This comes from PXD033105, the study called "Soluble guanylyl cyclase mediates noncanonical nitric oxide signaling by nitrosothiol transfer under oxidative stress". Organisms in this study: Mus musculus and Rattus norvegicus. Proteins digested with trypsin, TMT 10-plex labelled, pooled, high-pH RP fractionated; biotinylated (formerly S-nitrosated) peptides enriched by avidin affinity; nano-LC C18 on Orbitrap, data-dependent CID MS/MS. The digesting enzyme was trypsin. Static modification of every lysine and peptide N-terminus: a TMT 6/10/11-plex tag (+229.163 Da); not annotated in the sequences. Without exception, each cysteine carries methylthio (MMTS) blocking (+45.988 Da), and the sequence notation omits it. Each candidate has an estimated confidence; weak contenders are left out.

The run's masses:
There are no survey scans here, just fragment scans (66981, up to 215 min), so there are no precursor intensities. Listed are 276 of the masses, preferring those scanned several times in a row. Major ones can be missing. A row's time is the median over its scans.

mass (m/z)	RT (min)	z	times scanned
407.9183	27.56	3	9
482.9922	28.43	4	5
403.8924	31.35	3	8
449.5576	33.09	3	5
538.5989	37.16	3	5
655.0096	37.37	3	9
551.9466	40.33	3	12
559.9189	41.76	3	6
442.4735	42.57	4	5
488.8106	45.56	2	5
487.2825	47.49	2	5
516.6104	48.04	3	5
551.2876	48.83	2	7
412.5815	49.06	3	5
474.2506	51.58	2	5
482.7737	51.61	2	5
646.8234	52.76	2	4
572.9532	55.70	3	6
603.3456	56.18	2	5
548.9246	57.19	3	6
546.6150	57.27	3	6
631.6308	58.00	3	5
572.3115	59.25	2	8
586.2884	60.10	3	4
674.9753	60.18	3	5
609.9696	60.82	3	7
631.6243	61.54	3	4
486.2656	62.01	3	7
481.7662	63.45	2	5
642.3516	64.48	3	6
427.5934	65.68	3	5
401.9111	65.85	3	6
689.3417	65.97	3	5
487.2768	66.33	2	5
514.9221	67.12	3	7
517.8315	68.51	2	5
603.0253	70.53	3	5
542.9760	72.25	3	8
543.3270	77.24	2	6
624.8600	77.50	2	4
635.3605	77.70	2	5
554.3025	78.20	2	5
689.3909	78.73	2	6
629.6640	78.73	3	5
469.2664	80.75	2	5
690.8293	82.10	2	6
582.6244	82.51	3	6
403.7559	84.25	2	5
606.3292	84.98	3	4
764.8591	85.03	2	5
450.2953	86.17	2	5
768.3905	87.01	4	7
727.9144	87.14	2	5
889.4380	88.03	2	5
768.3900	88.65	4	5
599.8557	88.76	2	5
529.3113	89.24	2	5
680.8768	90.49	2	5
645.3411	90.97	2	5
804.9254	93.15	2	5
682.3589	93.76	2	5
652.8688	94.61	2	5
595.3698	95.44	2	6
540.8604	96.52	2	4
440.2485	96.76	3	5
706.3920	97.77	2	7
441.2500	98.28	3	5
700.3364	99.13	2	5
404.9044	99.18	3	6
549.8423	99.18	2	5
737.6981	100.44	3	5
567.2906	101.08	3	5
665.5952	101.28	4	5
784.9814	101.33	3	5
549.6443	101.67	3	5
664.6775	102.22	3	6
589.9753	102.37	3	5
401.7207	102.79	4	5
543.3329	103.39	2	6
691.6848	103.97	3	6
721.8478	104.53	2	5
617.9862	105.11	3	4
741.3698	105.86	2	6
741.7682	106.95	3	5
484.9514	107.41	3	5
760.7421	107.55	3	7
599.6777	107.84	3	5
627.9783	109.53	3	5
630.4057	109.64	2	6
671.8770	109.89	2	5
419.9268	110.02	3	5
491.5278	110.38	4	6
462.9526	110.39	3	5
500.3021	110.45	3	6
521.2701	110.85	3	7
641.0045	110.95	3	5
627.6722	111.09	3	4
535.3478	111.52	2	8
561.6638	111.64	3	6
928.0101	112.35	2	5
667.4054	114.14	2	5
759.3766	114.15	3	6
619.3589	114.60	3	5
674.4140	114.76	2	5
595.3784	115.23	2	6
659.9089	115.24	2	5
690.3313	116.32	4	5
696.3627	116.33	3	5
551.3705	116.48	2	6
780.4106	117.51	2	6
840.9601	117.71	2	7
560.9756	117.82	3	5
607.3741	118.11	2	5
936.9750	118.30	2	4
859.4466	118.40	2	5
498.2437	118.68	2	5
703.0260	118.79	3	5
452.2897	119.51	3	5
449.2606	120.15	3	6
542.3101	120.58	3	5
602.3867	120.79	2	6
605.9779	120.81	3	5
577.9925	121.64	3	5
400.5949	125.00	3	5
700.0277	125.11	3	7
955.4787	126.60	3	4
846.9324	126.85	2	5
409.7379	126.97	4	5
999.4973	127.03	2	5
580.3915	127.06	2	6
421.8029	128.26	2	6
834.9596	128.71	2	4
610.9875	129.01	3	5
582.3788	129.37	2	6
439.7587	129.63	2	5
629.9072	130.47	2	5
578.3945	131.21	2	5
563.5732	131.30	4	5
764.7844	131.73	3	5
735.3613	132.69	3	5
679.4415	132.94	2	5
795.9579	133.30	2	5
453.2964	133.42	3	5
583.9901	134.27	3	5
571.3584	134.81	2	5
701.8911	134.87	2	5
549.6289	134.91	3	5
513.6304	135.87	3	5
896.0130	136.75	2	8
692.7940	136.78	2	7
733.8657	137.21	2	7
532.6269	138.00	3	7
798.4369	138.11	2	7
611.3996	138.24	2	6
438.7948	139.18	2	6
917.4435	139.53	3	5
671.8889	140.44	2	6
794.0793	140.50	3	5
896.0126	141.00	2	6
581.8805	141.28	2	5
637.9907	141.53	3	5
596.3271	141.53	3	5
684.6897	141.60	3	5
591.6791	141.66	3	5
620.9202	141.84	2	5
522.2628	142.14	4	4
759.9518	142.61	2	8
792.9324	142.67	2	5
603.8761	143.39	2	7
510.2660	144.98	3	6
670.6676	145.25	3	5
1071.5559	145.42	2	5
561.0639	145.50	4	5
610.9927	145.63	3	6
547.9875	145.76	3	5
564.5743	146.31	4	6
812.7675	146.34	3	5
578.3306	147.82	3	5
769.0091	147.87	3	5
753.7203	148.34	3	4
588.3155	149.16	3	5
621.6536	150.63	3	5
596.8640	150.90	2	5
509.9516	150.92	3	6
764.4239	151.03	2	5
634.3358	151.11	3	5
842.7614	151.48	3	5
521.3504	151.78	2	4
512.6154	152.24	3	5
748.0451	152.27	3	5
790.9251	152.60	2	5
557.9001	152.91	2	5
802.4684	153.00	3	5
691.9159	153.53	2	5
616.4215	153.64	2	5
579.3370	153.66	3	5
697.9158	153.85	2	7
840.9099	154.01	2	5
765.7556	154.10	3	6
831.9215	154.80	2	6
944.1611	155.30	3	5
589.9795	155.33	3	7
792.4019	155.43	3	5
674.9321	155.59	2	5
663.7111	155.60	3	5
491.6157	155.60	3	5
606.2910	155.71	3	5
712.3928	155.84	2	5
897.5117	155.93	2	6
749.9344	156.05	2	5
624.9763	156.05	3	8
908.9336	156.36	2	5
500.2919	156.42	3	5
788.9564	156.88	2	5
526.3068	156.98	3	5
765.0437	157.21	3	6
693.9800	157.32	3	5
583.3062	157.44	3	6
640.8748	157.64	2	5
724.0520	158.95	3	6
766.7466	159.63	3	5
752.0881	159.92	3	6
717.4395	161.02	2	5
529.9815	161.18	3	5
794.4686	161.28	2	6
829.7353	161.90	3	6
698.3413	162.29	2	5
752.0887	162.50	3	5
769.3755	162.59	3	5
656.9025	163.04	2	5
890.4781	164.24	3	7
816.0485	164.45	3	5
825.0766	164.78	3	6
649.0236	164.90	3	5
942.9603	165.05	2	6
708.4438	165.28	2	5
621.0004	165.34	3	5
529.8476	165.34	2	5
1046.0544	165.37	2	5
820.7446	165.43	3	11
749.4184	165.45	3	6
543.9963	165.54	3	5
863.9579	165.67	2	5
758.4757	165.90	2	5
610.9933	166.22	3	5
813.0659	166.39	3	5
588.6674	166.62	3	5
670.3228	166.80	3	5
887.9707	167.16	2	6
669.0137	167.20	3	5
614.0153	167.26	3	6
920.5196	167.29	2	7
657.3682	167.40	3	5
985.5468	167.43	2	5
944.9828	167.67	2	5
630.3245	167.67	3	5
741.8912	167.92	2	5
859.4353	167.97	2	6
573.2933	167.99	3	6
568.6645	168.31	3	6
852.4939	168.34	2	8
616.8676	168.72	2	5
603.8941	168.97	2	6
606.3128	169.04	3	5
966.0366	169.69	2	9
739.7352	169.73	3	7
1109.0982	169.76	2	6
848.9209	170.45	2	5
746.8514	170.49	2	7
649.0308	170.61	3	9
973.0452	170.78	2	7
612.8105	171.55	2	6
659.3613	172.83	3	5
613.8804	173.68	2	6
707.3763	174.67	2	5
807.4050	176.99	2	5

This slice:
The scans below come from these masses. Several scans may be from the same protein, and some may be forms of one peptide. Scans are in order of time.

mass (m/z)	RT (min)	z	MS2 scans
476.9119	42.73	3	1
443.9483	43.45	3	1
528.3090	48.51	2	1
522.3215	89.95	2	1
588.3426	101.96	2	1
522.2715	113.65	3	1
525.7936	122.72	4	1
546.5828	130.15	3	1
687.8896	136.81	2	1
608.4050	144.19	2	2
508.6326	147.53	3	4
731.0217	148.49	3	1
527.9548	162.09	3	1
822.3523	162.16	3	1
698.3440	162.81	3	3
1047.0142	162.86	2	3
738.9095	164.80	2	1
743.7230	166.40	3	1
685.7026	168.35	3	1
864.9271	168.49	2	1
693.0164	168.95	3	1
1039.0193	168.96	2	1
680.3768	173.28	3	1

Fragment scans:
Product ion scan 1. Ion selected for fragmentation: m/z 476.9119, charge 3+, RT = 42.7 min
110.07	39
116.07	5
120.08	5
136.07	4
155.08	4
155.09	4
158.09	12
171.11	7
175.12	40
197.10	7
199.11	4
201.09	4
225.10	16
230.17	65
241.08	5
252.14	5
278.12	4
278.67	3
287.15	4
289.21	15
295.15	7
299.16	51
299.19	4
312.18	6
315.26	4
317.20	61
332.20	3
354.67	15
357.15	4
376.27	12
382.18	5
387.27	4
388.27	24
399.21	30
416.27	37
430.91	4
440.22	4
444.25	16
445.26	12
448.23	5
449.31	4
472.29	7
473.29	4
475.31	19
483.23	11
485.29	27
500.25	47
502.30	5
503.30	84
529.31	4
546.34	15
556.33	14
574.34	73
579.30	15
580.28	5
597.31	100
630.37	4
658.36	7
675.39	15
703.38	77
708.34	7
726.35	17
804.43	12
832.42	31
Candidates:
- SVSAEEPTSHR	near certain, 99%
Protein: Cytosolic iron-sulfur assembly component 3 (Ciao3, Q5BK18, Rattus norvegicus)
Peak annotations:
110.07	immonium H
158.09	y(1)-NH3
171.11	int PT-CO
175.12	y(1)
197.10	int SH-CO
199.11	int PT
201.09	int AE
225.10	int SH
230.17	intact tag
289.21	a(1)
295.15	y(2)-NH3
299.16	y(5) 2+
312.18	y(2)
317.20	b(1)
354.67	y(6)-H2O 2+
382.18	y(3)-NH3
388.27	a(2)
399.21	y(3)
416.27	b(2)
475.31	a(3)
483.23	y(4)-NH3
485.29	b(3)-H2O
500.25	y(4)
503.30	b(3)
546.34	a(4)
556.33	b(4)-H2O
574.34	b(4)
579.30	y(5)-H2O
580.28	y(5)-NH3
597.31	y(5)
675.39	a(5)
703.38	b(5)
708.34	y(6)-H2O
726.35	y(6)
804.43	a(6)
832.42	b(6)

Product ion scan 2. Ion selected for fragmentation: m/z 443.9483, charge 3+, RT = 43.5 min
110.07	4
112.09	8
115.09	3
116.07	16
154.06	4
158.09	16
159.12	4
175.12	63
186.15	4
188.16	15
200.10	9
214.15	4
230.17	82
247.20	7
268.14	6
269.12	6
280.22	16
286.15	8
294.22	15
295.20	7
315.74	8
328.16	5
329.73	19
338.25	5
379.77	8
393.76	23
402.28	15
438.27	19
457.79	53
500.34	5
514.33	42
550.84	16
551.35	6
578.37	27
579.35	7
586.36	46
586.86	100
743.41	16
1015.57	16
Candidates:
- KAQQLQR	near certain, 98%
Protein: Cytochrome c oxidase subunit 4 isoform 2, mitochondrial (Cox4i2, Q91Y94, Rattus norvegicus)
Peak annotations:
112.09	immonium R-NH3
158.09	y(1)-NH3
175.12	y(1)
200.10	int AQ
230.17	intact tag
286.15	y(2)-NH3
294.22	b(1) 2+
328.16	int AQQ
329.73	b(2) 2+
393.76	b(3) 2+
438.27	precursor-NH3 3+
457.79	b(4) 2+
514.33	b(5) 2+
578.37	b(6) 2+
743.41	y(6)

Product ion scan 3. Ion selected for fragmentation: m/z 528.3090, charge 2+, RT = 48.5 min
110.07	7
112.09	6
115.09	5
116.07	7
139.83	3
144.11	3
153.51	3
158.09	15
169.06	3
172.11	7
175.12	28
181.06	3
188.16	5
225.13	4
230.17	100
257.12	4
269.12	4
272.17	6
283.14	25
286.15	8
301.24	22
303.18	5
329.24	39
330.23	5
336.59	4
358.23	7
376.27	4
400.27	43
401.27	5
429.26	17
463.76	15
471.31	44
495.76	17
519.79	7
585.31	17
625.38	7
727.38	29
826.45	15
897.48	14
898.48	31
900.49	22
Candidates:
- VAAPGQQR	near certain, 98%
Protein: Cytosolic iron-sulfur assembly component 3 (Ciao3, Q5BK18, Rattus norvegicus)
Peak annotations:
112.09	immonium R-NH3
158.09	y(1)-NH3
175.12	y(1)
230.17	intact tag
257.12	int QQ
283.14	int PGQ
286.15	y(2)-NH3
301.24	a(1)
303.18	y(2)
329.24	b(1)
400.27	b(2)
471.31	b(3)
519.79	precursor-NH3 2+
585.31	y(5)
625.38	b(5)
727.38	y(7)

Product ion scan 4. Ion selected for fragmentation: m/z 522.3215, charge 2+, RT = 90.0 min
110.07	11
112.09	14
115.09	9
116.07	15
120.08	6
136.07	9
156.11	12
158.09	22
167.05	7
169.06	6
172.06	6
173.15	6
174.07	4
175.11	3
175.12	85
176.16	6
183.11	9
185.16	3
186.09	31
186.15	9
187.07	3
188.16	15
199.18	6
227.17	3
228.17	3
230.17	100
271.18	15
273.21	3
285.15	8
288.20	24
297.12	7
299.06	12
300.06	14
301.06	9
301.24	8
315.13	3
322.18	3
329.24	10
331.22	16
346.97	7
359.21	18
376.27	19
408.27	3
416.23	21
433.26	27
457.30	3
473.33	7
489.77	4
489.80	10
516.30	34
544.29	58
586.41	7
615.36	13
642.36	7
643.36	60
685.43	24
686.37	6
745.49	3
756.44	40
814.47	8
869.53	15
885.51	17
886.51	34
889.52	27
Candidates:
- EGQVLLR	very likely, 95%
Protein: Cytosolic iron-sulfur assembly component 3 (Ciao3, Q5BK18, Rattus norvegicus)
Peak annotations:
112.09	immonium R-NH3
158.09	y(1)-NH3
175.12	y(1)
186.09	int GQ
199.18	int LL-CO
227.17	int LL
230.17	intact tag
271.18	y(2)-NH3
285.15	int GQV
288.20	y(2)
331.22	a(1)
359.21	b(1)
416.23	b(2)
516.30	a(3)
544.29	b(3)
615.36	a(4)
643.36	b(4)
685.43	y(6)
756.44	b(5)
869.53	b(6)

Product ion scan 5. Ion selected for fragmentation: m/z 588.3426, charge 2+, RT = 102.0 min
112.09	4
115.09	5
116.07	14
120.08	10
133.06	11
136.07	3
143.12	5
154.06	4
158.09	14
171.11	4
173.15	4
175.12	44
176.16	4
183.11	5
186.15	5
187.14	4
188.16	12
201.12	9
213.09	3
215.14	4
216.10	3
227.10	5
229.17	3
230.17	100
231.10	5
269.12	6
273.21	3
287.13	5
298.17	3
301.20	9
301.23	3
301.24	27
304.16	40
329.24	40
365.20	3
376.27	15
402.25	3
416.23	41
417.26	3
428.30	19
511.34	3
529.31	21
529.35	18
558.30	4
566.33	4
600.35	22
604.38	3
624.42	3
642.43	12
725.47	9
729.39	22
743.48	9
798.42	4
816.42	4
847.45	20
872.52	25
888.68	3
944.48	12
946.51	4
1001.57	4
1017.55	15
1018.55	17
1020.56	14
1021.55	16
Candidates:
- VVTLTEER	near certain, 99%
Protein: Cytochrome c oxidase subunit 4 isoform 2, mitochondrial (Cox4i2, Q91Y94, Rattus norvegicus)
Peak annotations:
112.09	immonium R-NH3
158.09	y(1)-NH3
175.12	y(1)
230.17	intact tag
287.13	y(2)-NH3
301.24	a(1)
304.16	y(2)
329.24	b(1)
428.30	b(2)
511.34	b(3)-H2O
529.35	b(3)
624.42	b(4)-H2O
642.43	b(4)
725.47	b(5)-H2O
743.48	b(5)
847.45	y(7)
872.52	b(6)
1001.57	b(7)

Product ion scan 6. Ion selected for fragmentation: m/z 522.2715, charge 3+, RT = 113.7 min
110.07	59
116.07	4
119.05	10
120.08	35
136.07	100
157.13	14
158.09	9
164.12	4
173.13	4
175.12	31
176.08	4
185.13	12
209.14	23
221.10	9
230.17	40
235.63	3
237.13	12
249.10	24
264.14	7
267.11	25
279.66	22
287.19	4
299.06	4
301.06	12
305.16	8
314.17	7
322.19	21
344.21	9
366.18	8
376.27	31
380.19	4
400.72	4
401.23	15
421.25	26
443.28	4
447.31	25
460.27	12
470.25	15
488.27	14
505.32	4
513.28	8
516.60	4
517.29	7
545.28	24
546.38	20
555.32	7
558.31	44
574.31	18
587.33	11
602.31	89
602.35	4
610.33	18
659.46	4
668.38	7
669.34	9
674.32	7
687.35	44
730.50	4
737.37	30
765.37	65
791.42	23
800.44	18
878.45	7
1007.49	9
Candidates:
- GGGSGGYLEHVFR	near certain, 99%
Protein: Cytosolic iron-sulfur assembly component 3 (Ciao3, Q5BK18, Rattus norvegicus)
Peak annotations:
110.07	immonium H
120.08	immonium F
136.07	immonium Y
158.09	y(1)-NH3
175.12	y(1)
209.14	int HV-CO
230.17	intact tag
237.13	int HV
249.10	int EH-H2O
267.11	int EH
279.66	y(4) 2+
287.19	b(1)
305.16	y(2)-NH3
322.19	y(2)
344.21	b(2)
366.18	int EHV
380.19	int LEH
400.72	y(6) 2+
401.23	b(3)
421.25	y(3)
460.27	a(4)
470.25	b(4)-H2O
488.27	b(4)
516.60	precursor-NH3 3+
517.29	a(5)
545.28	b(5)
558.31	y(4)
574.31	a(6)
602.31	b(6)
669.34	y(5)-H2O
687.35	y(5)
737.37	a(7)
765.37	b(7)
800.44	y(6)
878.45	b(8)
1007.49	b(9)

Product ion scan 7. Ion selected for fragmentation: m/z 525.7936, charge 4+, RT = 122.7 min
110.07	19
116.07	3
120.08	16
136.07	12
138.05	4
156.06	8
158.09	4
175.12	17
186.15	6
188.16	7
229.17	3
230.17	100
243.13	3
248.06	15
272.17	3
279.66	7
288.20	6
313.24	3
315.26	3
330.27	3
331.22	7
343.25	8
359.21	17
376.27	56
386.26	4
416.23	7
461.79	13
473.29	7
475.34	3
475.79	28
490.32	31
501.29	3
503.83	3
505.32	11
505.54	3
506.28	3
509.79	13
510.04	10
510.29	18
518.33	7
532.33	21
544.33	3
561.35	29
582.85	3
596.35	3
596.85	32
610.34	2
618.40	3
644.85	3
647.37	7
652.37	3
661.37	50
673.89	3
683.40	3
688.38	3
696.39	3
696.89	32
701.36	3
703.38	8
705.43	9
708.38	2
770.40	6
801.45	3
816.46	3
Candidates:
- EFSKLEEAM(ox)ANK	near certain, 99%
Protein: Glutathione S-transferase omega-1 (Gsto1, Q9Z339, Rattus norvegicus)
Peak annotations:
120.08	immonium F
230.17	intact tag
243.13	int LE
331.22	a(1)
359.21	b(1)
376.27	y(1)
473.29	y(2)-NH3
475.79	b(4) 2+
490.32	y(2)
506.28	b(2)
509.79	precursor-CH4SO 4+
510.04	precursor-CH4SO 4+ 13C
510.29	precursor-CH4SO 4+ 13C2
532.33	b(5) 2+
544.33	y(3)-NH3
561.35	y(3)
596.85	b(6) 2+
652.37	b(7)-H2O 2+
661.37	b(7) 2+
688.38	b(8)-NH3 2+
696.89	b(8) 2+
708.38	y(4)
770.40	b(9) 2+

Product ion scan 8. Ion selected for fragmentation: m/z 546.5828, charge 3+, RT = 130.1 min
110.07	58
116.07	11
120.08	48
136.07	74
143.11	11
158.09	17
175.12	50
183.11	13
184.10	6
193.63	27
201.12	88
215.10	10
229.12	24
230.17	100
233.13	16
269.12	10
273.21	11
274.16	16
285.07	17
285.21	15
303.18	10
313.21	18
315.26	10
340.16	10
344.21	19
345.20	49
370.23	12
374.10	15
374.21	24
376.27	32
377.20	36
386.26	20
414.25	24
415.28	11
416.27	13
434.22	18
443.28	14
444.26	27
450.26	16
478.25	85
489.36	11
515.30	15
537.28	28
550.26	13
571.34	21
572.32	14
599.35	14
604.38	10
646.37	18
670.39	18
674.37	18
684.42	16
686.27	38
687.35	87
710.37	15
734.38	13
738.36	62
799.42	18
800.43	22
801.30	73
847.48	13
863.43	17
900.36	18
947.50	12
Candidates:
- M(ox)TPYVDCYAQR	very likely, 90%
Protein: Cytochrome c oxidase subunit 4 isoform 2, mitochondrial (Cox4i2, Q91Y94, Rattus norvegicus)
Peak annotations:
136.07	immonium Y
158.09	y(1)-NH3
175.12	y(1)
230.17	intact tag
303.18	y(2)
374.21	y(3)
377.20	b(1)
414.25	b(2)-CH4SO
450.26	a(2)
478.25	b(2)
537.28	y(4)
674.37	b(4)-CH4SO
686.27	y(5)
710.37	a(4)
738.36	b(4)
801.30	y(6)
900.36	y(7)

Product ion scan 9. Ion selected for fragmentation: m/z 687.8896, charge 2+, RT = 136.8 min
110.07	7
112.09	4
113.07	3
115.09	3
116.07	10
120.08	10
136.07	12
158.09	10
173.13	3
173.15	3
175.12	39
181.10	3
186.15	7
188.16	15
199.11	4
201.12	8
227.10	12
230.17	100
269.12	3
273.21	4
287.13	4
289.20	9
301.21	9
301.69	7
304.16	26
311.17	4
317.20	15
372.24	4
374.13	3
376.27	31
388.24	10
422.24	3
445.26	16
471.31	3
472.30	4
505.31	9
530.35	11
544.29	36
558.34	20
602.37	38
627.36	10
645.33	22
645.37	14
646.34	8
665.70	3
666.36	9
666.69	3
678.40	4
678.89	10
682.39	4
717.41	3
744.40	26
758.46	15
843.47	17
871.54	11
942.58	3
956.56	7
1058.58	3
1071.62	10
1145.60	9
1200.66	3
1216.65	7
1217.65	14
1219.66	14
Candidates:
- SAGLSLLAEER	near certain, 99%
Protein: N-terminal Xaa-Pro-Lys N-methyltransferase 1 (Ntmt1, Q5BJX0, Rattus norvegicus)
Peak annotations:
112.09	immonium R-NH3
158.09	y(1)-NH3
175.12	y(1)
230.17	intact tag
287.13	y(2)-NH3
289.20	a(1)
304.16	y(2)
317.20	b(1)
388.24	b(2)
445.26	b(3)
530.35	a(4)
558.34	b(4)
627.36	b(5)-H2O
645.37	b(5)
678.89	precursor-H2O 2+
758.46	b(6)
871.54	b(7)
942.58	b(8)
1058.58	y(10)
1071.62	b(9)
1200.66	b(10)

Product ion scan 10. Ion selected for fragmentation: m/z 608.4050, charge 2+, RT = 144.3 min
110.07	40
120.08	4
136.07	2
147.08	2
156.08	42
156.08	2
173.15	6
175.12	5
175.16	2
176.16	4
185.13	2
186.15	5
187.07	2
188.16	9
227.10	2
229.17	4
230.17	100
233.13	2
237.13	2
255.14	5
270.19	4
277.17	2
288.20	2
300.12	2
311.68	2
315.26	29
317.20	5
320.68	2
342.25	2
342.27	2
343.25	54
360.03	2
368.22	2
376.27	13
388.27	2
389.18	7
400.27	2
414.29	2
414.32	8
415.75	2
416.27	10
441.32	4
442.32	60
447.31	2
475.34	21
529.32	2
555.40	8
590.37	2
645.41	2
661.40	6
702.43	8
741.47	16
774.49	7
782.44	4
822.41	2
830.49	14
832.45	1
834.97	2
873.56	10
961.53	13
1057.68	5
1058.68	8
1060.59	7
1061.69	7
Candidates:
- IVIADVK	toss-up, 50%
- IVLADVK	toss-up, 50%
Protein: RNA-binding protein PNO1 (Pno1, Q6VBQ8, Rattus norvegicus) (or a close relative)
Peak annotations (top candidate):
230.17	intact tag
315.26	a(1)
343.25	b(1)
376.27	y(1)
414.32	a(2)
442.32	b(2)
475.34	y(2)
555.40	b(3)
590.37	y(3)
661.40	y(4)
741.47	b(5)
774.49	y(5)
873.56	y(6)
Another precursor seems to contribute: LVPYQMVH, 2+, precursor 608.34. Ions: y(1) 156.08, y(2) 255.14, b(4) 702.43, b(5) 830.49, b(6) 961.53, b(7) 1060.59

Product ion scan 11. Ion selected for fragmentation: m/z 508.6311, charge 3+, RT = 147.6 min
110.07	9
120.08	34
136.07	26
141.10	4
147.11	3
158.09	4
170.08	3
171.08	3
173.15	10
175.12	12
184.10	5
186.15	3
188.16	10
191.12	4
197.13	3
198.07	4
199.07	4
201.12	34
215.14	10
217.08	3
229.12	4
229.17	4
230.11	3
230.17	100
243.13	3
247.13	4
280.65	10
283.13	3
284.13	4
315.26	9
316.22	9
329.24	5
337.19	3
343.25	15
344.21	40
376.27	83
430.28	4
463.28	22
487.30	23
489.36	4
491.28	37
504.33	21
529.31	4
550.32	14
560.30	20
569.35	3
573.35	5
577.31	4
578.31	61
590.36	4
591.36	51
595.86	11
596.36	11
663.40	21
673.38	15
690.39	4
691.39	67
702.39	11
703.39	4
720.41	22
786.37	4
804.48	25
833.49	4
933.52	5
Candidates:
- NFSLLESQK	near certain, 99%
Protein: Cytosolic iron-sulfur assembly component 3 (Ciao3, Q5BK18, Rattus norvegicus)
Peak annotations:
120.08	immonium F
199.07	int ES-H2O
201.12	int SL
215.14	int LE-CO
217.08	int ES
230.17	intact tag
243.13	int LE
316.22	a(1)
344.21	b(1)
376.27	y(1)
463.28	a(2)
487.30	y(2)-NH3
491.28	b(2)
504.33	y(2)
550.32	a(3)
560.30	b(3)-H2O
573.35	y(3)-H2O
578.31	b(3)
591.36	y(3)
663.40	a(4)
673.38	b(4)-H2O
691.39	b(4)
702.39	y(4)-H2O
720.41	y(4)
804.48	b(5)
833.49	y(5)
933.52	b(6)

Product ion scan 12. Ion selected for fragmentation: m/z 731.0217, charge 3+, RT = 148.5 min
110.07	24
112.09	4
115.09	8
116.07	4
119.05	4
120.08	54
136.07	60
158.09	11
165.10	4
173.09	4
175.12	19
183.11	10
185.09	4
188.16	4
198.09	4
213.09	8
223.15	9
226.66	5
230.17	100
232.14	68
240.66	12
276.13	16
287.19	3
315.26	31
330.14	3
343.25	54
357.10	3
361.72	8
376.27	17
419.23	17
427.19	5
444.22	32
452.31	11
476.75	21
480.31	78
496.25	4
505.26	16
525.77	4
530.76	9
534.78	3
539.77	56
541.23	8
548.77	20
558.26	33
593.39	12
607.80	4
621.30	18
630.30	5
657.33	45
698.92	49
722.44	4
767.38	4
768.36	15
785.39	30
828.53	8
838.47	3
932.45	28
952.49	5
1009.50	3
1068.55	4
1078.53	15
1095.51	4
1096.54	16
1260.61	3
Candidates:
- IHIEDDGSYFQVNPDGR	near certain, 99%
Protein: Cytosolic iron-sulfur assembly component 3 (Ciao3, Q5BK18, Rattus norvegicus)
Peak annotations:
110.07	immonium H
112.09	immonium R-NH3
120.08	immonium F
136.07	immonium Y
158.09	y(1)-NH3
175.12	y(1)
185.09	int PD-CO
213.09	int PD
230.17	intact tag
232.14	y(2)
240.66	b(2) 2+
276.13	int FQ
315.26	a(1)
330.14	y(3)-NH3
343.25	b(1)
361.72	b(4) 2+
419.23	b(5) 2+
427.19	y(4)-NH3
444.22	y(4)
452.31	a(2)
476.75	b(6) 2+
480.31	b(2)
496.25	b(7)-H2O 2+
505.26	b(7) 2+
539.77	b(8)-H2O 2+
541.23	y(5)-NH3
548.77	b(8) 2+
558.26	y(5)
593.39	b(3)
621.30	b(9)-H2O 2+
630.30	b(9) 2+
657.33	y(6)
722.44	b(4)
767.38	y(7)-H2O
768.36	y(7)-NH3
785.39	y(7)
932.45	y(8)
952.49	b(6)
1009.50	b(7)
1068.55	a(8)
1078.53	b(8)-H2O
1095.51	y(9)
1096.54	b(8)

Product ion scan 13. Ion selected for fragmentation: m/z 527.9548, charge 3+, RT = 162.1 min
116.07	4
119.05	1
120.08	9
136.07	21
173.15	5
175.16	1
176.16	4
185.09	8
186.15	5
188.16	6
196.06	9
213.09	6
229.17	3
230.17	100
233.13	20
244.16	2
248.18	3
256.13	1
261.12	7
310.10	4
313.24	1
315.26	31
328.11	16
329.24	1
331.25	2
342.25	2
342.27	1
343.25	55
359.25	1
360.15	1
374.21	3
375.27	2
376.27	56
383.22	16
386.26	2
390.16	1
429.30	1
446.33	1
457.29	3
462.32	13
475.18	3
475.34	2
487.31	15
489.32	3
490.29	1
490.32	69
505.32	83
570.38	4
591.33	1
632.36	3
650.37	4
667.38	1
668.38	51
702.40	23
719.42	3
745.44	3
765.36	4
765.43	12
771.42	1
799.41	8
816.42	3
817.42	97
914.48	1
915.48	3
Candidates:
- LFPDDPYEK	near certain, 99%
Protein: Glutathione S-transferase omega-1 (Gsto1, Q9Z339, Rattus norvegicus)
Peak annotations:
120.08	immonium F
136.07	immonium Y
185.09	int PD-CO
213.09	int PD
230.17	intact tag
233.13	int PY-CO
244.16	y(2)-H2O 2+
261.12	int PY
315.26	a(1)
328.11	int PDD
343.25	b(1)
359.25	y(1)-NH3
360.15	int FPD
374.21	y(4)-H2O 2+
376.27	y(1)
383.22	y(4) 2+
390.16	int PYE
462.32	a(2)
475.18	int FPDD
487.31	y(2)-H2O
490.32	b(2)
505.32	y(2)
650.37	y(3)-H2O
668.38	y(3)
702.40	b(4)
765.43	y(4)
799.41	b(5)-H2O
817.42	b(5)
914.48	b(6)

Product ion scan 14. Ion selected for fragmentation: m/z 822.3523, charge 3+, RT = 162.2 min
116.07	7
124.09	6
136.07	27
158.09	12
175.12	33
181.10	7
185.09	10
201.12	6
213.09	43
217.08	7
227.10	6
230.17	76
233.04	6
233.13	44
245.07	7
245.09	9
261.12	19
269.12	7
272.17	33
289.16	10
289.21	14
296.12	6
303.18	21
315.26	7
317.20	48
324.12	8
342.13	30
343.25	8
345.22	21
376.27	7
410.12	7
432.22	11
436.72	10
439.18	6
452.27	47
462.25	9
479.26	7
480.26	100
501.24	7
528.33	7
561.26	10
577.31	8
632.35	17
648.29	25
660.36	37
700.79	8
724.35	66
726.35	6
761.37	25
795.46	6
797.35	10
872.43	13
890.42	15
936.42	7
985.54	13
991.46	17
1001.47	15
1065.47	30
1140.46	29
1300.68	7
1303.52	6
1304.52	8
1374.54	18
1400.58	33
Candidates:
- SYPM(ox)PDEPYCTELSEEQR	near certain, 99%
Protein: Cytochrome c oxidase subunit 4 isoform 2, mitochondrial (Cox4i2, Q91Y94, Rattus norvegicus)
Peak annotations:
136.07	immonium Y
158.09	y(1)-NH3
175.12	y(1)
185.09	int PD-CO
201.12	int LS
213.09	int PD
217.08	int SE
227.10	int EP
230.17	intact tag
233.13	int YP-CO
245.07	int DE
245.09	int PM(ox)
261.12	int YP
289.21	a(1)
303.18	y(2)
317.20	b(1)
324.12	int PDE-H2O
342.13	int PDE
410.12	int PYC
432.22	y(3)
439.18	int PDEP
452.27	a(2)
462.25	b(2)-H2O
480.26	b(2)
561.26	y(4)
577.31	b(3)
648.29	y(5)
700.79	y(11) 2+
724.35	b(4)
761.37	y(6)
872.43	b(6)-CH4SO
890.42	y(7)
936.42	b(6)
991.46	y(8)
1001.47	b(7)-CH4SO
1065.47	b(7)
1140.46	y(9)
1303.52	y(10)
1304.52	y(10) 13C
1400.58	y(11)

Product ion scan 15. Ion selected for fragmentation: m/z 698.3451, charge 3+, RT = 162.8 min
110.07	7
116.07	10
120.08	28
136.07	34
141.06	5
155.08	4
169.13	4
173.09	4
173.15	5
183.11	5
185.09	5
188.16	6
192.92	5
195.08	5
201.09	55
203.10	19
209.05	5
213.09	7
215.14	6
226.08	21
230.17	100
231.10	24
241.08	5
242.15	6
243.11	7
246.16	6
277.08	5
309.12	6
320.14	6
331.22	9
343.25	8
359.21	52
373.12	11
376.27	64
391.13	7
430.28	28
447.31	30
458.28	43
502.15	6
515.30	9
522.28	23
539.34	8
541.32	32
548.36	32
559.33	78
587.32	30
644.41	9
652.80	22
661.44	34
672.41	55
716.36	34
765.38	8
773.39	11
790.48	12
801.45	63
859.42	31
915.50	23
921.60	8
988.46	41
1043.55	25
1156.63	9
Candidates:
- EVTLENQLQNM(ox)EVTEA	near certain, 99%
Protein: Serine--tRNA ligase, cytoplasmic (Sars1, Q6P799, Rattus norvegicus)
Peak annotations:
201.09	y(2)-H2O
230.17	intact tag
320.14	y(3)
331.22	a(1)
359.21	b(1)
373.12	int NM(ox)E-H2O
391.13	int NM(ox)E
430.28	a(2)
458.28	b(2)
541.32	b(3)-H2O
559.33	b(3)
672.41	b(4)
801.45	b(5)
915.50	b(6)
1043.55	b(7)
1156.63	b(8)

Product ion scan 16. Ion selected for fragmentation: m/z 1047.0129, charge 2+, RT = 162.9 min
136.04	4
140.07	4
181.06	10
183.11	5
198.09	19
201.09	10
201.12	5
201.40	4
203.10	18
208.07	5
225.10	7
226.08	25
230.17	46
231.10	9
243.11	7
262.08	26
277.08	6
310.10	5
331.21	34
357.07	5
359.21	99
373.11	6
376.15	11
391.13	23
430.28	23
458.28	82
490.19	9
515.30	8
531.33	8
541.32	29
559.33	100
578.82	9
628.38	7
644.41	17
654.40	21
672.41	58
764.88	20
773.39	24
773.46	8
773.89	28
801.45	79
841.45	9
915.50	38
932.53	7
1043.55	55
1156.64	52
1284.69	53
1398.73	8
Same neutral mass as scan 15, at another charge and at about the same time. The peaks in common include that scan's b(1), b(2), b(3), b(4), b(5), b(6), b(7) and b(8).
Candidates:
- EVTLENQLQNM(ox)EVTEA	near certain, 99%
Protein: Serine--tRNA ligase, cytoplasmic (Sars1, Q6P799, Rattus norvegicus)
Peak annotations:
183.11	int VT-H2O
201.09	y(2)-H2O
201.12	int VT
203.10	int TE-CO
230.17	intact tag
231.10	int TE
243.11	int NQ
262.08	int NM(ox)
277.08	int M(ox)E
331.21	a(1)
359.21	b(1)
373.11	int NM(ox)E-H2O
376.15	int M(ox)EV
391.13	int NM(ox)E
430.28	a(2)
458.28	b(2)
490.19	int NM(ox)EV
531.33	a(3)
541.32	b(3)-H2O
559.33	b(3)
644.41	a(4)
654.40	b(4)-H2O
672.41	b(4)
773.46	a(5)
801.45	b(5)
915.50	b(6)
1043.55	b(7)
1156.64	b(8)
1284.69	b(9)
1398.73	b(10)

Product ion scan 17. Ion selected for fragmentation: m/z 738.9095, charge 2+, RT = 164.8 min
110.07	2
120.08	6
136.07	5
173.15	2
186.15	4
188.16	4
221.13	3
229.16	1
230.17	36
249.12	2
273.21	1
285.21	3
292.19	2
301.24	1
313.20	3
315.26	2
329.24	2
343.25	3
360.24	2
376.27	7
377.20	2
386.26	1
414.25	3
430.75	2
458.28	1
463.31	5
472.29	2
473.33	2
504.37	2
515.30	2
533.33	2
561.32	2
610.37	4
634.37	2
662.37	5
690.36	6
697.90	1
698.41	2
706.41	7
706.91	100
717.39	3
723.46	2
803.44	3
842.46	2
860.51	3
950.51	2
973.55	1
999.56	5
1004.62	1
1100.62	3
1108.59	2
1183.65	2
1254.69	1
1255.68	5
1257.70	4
Candidates:
- M(ox)TFELFSK	very likely, 90%
Protein: Glutathione S-transferase omega-1 (Gsto1, Q9Z339, Rattus norvegicus)
Peak annotations:
120.08	immonium F
230.17	intact tag
376.27	y(1)
377.20	b(1)
414.25	b(2)-CH4SO
463.31	y(2)
561.32	b(3)-CH4SO
610.37	y(3)
690.36	b(4)-CH4SO
706.91	precursor-CH4SO 2+
723.46	y(4)
803.44	b(5)-CH4SO
950.51	b(6)-CH4SO
999.56	y(6)
1100.62	y(7)

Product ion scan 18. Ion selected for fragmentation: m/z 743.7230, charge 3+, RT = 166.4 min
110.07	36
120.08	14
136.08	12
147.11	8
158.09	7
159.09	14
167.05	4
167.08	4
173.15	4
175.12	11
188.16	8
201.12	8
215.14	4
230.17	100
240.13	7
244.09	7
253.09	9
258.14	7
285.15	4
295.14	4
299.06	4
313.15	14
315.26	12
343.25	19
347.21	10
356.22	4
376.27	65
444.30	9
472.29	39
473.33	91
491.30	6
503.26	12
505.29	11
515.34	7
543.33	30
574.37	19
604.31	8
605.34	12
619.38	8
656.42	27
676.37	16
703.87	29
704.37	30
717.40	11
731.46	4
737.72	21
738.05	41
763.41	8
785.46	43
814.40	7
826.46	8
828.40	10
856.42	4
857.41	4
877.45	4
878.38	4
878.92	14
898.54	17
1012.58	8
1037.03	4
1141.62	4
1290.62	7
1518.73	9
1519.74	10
Candidates:
- LEALELNECIDHTPK	near certain, 99%
Protein: Glutathione S-transferase omega-1 (Gsto1, Q9Z339, Rattus norvegicus)
Peak annotations:
110.07	immonium H
230.17	intact tag
244.09	int NE
253.09	int DH
315.26	a(1)
343.25	b(1)
347.21	y(4)-H2O 2+
356.22	y(4) 2+
376.27	y(1)
444.30	a(2)
472.29	b(2)
473.33	y(2)
515.34	a(3)
543.33	b(3)
574.37	y(3)
656.42	b(4)
737.72	precursor-H2O 3+
738.05	precursor-NH3 3+
785.46	b(5)
826.46	y(5)
828.40	b(12) 2+
878.92	b(13) 2+
898.54	b(6)
1012.58	b(7)
1141.62	b(8)
1290.62	b(9)
1518.73	b(11)
1519.74	b(11) 13C

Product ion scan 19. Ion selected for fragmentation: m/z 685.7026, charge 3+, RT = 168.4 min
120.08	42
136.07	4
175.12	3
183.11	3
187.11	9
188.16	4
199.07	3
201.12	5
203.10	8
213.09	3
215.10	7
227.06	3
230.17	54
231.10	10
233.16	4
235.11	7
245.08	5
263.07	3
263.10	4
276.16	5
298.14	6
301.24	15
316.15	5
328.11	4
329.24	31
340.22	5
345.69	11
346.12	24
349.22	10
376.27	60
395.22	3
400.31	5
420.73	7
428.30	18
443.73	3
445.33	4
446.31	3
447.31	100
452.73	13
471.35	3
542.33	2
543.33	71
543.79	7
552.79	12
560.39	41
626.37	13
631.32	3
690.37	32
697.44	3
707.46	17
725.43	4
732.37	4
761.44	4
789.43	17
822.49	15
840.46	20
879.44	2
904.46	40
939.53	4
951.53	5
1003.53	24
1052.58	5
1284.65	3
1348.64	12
Candidates:
- VVDM(ox)VDVTEDFLAK	near certain, 99%
Protein: N-terminal Xaa-Pro-Lys N-methyltransferase 1 (Ntmt1, Q5BJX0, Rattus norvegicus)
Peak annotations:
120.08	immonium F
183.11	int VT-H2O
187.11	int VD-CO
201.12	int VT
203.10	int TE-CO
213.09	int TE-H2O
215.10	int VD
227.06	int ED-H2O
230.17	intact tag
231.10	int TE
235.11	int DF-CO
245.08	int ED
263.07	int DM(ox)
263.10	int DF
298.14	int DVT-H2O
301.24	a(1)
316.15	int DVT
328.11	int TED-H2O
329.24	b(1)
346.12	int TED
376.27	y(1)
400.31	a(2)
428.30	b(2)
447.31	y(2)
543.33	b(3)
560.39	y(3)
626.37	b(4)-CH4SO
690.37	b(4)
707.46	y(4)
725.43	b(5)-CH4SO
761.44	a(5)
789.43	b(5)
822.49	y(5)
840.46	b(6)-CH4SO
904.46	b(6)
939.53	b(7)-CH4SO
951.53	y(6)
1003.53	b(7)
1052.58	y(7)
1284.65	b(10)-CH4SO
1348.64	b(10)

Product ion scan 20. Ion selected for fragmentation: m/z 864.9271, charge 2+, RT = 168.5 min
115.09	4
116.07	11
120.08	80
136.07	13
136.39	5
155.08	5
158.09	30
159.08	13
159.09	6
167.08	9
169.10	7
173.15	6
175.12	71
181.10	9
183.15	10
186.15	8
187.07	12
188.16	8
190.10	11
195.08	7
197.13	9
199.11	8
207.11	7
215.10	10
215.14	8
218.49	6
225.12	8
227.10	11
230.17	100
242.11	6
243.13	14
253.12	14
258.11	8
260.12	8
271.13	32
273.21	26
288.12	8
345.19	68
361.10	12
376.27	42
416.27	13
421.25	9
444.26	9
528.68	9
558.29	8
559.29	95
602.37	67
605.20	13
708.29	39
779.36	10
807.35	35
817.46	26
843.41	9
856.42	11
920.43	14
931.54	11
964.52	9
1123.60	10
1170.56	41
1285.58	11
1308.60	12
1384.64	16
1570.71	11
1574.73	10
Candidates:
- DVDCVLTTGEVFR	near certain, 99%
Protein: Cytosolic iron-sulfur assembly component 3 (Ciao3, Q5BK18, Rattus norvegicus)
Peak annotations:
120.08	immonium F
158.09	y(1)-NH3
159.08	int TG
175.12	y(1)
187.07	int GE
197.13	int LT-H2O
215.10	int VD
215.14	int LT
230.17	intact tag
242.11	int TTG-H2O
260.12	int TTG
288.12	int TGE
345.19	b(1)
416.27	a(2)
421.25	y(3)
444.26	b(2)
559.29	b(3)
708.29	b(4)
779.36	a(5)
807.35	b(5)
856.42	precursor-NH3 2+
920.43	b(6)
1170.56	y(10)
1285.58	y(11)
1308.60	b(10)
1384.64	y(12)

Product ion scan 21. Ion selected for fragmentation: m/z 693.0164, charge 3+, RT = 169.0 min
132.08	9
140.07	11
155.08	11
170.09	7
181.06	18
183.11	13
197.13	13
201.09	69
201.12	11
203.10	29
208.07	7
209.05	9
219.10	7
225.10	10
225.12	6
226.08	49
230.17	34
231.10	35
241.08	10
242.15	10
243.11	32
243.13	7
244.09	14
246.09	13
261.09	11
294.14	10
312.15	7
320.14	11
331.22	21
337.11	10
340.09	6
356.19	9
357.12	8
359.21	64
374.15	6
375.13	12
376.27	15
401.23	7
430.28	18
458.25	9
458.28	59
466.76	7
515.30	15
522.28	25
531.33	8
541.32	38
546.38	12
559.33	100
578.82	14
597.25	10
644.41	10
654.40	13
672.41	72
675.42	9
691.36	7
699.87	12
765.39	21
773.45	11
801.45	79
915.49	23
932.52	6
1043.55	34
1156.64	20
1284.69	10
Against scan 16, the neutral mass is about 15.98 Da lighter. Shared peaks include that scan's b(2), b(3), b(4), b(5), b(6), b(7), b(8) and b(9).
Candidates:
- EVTLENQLQNMEVTEA	very likely, 90%
Protein: Serine--tRNA ligase, cytoplasmic (Sars1, Q6P799, Rattus norvegicus)
Peak annotations:
183.11	int VT-H2O
201.09	y(2)-H2O
201.12	int VT
203.10	int TE-CO
219.10	y(2)
225.12	int LE-H2O
226.08	int EN-H2O
230.17	intact tag
231.10	int TE
242.15	int QL
243.11	int NQ
243.13	int LE
244.09	int EN
246.09	int NM
261.09	int ME
320.14	y(3)
331.22	a(1)
356.19	int NQL
357.12	int NME-H2O
359.21	b(1)
374.15	int QNM
375.13	int NME
430.28	a(2)
458.28	b(2)
531.33	a(3)
541.32	b(3)-H2O
559.33	b(3)
644.41	a(4)
654.40	b(4)-H2O
672.41	b(4)
773.45	a(5)
801.45	b(5)
915.49	b(6)
1043.55	b(7)
1156.64	b(8)
1284.69	b(9)

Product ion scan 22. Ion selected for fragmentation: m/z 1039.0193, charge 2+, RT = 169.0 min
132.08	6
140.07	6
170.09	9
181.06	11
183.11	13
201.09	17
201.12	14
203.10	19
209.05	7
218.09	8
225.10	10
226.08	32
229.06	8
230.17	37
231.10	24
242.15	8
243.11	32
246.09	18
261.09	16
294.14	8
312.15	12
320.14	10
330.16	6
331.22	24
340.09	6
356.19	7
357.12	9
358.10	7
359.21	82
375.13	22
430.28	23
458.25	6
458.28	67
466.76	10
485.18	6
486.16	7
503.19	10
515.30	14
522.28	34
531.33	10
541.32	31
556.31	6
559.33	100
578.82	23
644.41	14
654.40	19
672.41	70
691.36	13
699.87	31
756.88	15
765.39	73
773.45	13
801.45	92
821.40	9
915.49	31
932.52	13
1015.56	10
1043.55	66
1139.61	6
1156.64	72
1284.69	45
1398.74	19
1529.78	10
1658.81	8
The same neutral mass as scan 21, at another charge and at about the same time. Recurring here: scan 21's b(3), b(4), b(5), b(6), b(7), b(8), b(9) and y(3).
Candidates:
- EVTLENQLQNMEVTEA	near certain, 99%
Protein: Serine--tRNA ligase, cytoplasmic (Sars1, Q6P799, Rattus norvegicus)
Peak annotations:
183.11	int VT-H2O
201.09	y(2)-H2O
201.12	int VT
203.10	int TE-CO
218.09	int NM-CO
230.17	intact tag
231.10	int TE
242.15	int QL
243.11	int NQ
246.09	int NM
261.09	int ME
312.15	int EVT-H2O
320.14	y(3)
330.16	int EVT
331.22	a(1)
356.19	int NQL
357.12	int NME-H2O
359.21	b(1)
375.13	int NME
430.28	a(2)
458.28	b(2)
503.19	int QNME
531.33	a(3)
541.32	b(3)-H2O
559.33	b(3)
644.41	a(4)
654.40	b(4)-H2O
672.41	b(4)
773.45	a(5)
801.45	b(5)
915.49	b(6)
1015.56	a(7)
1043.55	b(7)
1139.61	b(8)-NH3
1156.64	b(8)
1284.69	b(9)
1398.74	b(10)
1529.78	b(11)
1658.81	b(12)

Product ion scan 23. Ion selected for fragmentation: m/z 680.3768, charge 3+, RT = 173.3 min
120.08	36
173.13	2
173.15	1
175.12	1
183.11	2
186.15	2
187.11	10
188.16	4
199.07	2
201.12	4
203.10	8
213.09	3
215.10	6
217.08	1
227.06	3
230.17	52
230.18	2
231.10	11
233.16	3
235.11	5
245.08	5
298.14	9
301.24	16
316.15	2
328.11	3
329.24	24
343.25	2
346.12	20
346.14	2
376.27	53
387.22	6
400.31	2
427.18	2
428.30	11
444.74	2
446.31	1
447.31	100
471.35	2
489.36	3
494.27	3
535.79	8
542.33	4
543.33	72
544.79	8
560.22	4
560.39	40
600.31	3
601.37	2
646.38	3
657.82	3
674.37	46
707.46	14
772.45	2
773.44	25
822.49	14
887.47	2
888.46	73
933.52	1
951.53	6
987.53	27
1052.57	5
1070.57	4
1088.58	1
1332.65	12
Relative to scan 19, the neutral mass is about 15.98 Da lighter. Recurring here: that scan's b(3), y(1), y(2), y(3), y(4), y(5), y(6) and y(7). Shifted by that mass: that scan's b(5) to 773.44, b(6) to 888.46, b(7) to 987.53, b(10) to 1332.65.
Candidates:
- VVDMVDVTEDFLAK	very likely, 90%
Protein: N-terminal Xaa-Pro-Lys N-methyltransferase 1 (Ntmt1, Q5BJX0, Rattus norvegicus)
Peak annotations:
120.08	immonium F
173.13	int VT-CO
183.11	int VT-H2O
187.11	int VD-CO
201.12	int VT
203.10	int TE-CO
213.09	int TE-H2O
215.10	int VD
217.08	int ED-CO
227.06	int ED-H2O
230.17	intact tag
231.10	int TE
245.08	int ED
298.14	int DVT-H2O
301.24	a(1)
316.15	int DVT
328.11	int TED-H2O
329.24	b(1)
346.12	int TED
346.14	int VDM
376.27	y(1)
400.31	a(2)
428.30	b(2)
447.31	y(2)
543.33	b(3)
560.39	y(3)
646.38	a(4)
674.37	b(4)
707.46	y(4)
773.44	b(5)
822.49	y(5)
888.46	b(6)
933.52	y(6)-H2O
951.53	y(6)
987.53	b(7)
1052.57	y(7)
1070.57	b(8)-H2O
1088.58	b(8)
1332.65	b(10)

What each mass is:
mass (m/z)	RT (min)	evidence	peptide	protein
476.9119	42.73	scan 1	SVSAEEPTSHR	Ciao3
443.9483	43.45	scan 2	KAQQLQR	Cox4i2
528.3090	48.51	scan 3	VAAPGQQR	Ciao3
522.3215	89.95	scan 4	EGQVLLR	Ciao3
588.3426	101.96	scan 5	VVTLTEER	Cox4i2
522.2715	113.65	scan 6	GGGSGGYLEHVFR	Ciao3
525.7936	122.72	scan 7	EFSKLEEAM(ox)ANK	Gsto1
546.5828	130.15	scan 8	M(ox)TPYVDCYAQR	Cox4i2
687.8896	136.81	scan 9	SAGLSLLAEER	Ntmt1
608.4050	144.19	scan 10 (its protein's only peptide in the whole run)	IVIADVK (I or L uncertain)	Pno1 (or a close relative) (rests on one peptide)
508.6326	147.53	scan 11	NFSLLESQK	Ciao3
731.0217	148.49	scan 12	IHIEDDGSYFQVNPDGR	Ciao3
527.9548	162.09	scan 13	LFPDDPYEK	Gsto1
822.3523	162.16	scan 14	SYPM(ox)PDEPYCTELSEEQR	Cox4i2
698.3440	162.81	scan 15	EVTLENQLQNM(ox)EVTEA	Sars1
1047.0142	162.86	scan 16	EVTLENQLQNM(ox)EVTEA	Sars1
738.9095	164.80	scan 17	M(ox)TFELFSK	Gsto1
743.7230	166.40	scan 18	LEALELNECIDHTPK	Gsto1
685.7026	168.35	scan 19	VVDM(ox)VDVTEDFLAK	Ntmt1
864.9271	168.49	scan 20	DVDCVLTTGEVFR	Ciao3
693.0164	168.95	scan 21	EVTLENQLQNMEVTEA	Sars1
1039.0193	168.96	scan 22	EVTLENQLQNMEVTEA	Sars1
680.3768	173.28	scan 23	VVDMVDVTEDFLAK	Ntmt1

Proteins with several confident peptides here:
- Scans 1, 3, 4, 6, 11, 12 and 20: 7 peptides of Cytosolic iron-sulfur assembly component 3 (Ciao3, Q5BK18, Rattus norvegicus). These scans cover residues 41-57, 103-110, 159-167, 267-279, 302-325 and 357-363 of its 476 residues.
- Scans 2, 5, 8 and 14: 4 peptides of Cytochrome c oxidase subunit 4 isoform 2, mitochondrial (Cox4i2, Q91Y94, Rattus norvegicus). These scans cover residues 35-63 and 133-147 of its 172 residues.
- Scans 7, 13, 17 and 18: 4 peptides of Glutathione S-transferase omega-1 (Gsto1, Q9Z339, Rattus norvegicus). These scans cover residues 102-110, 115-122, 149-160 and 184-198 of its 241 residues.
- Scans 9, 19 and 23: 2 peptides of N-terminal Xaa-Pro-Lys N-methyltransferase 1 (Ntmt1, Q5BJX0, Rattus norvegicus). These scans cover residues 86-99 and 196-206 of its 223 residues.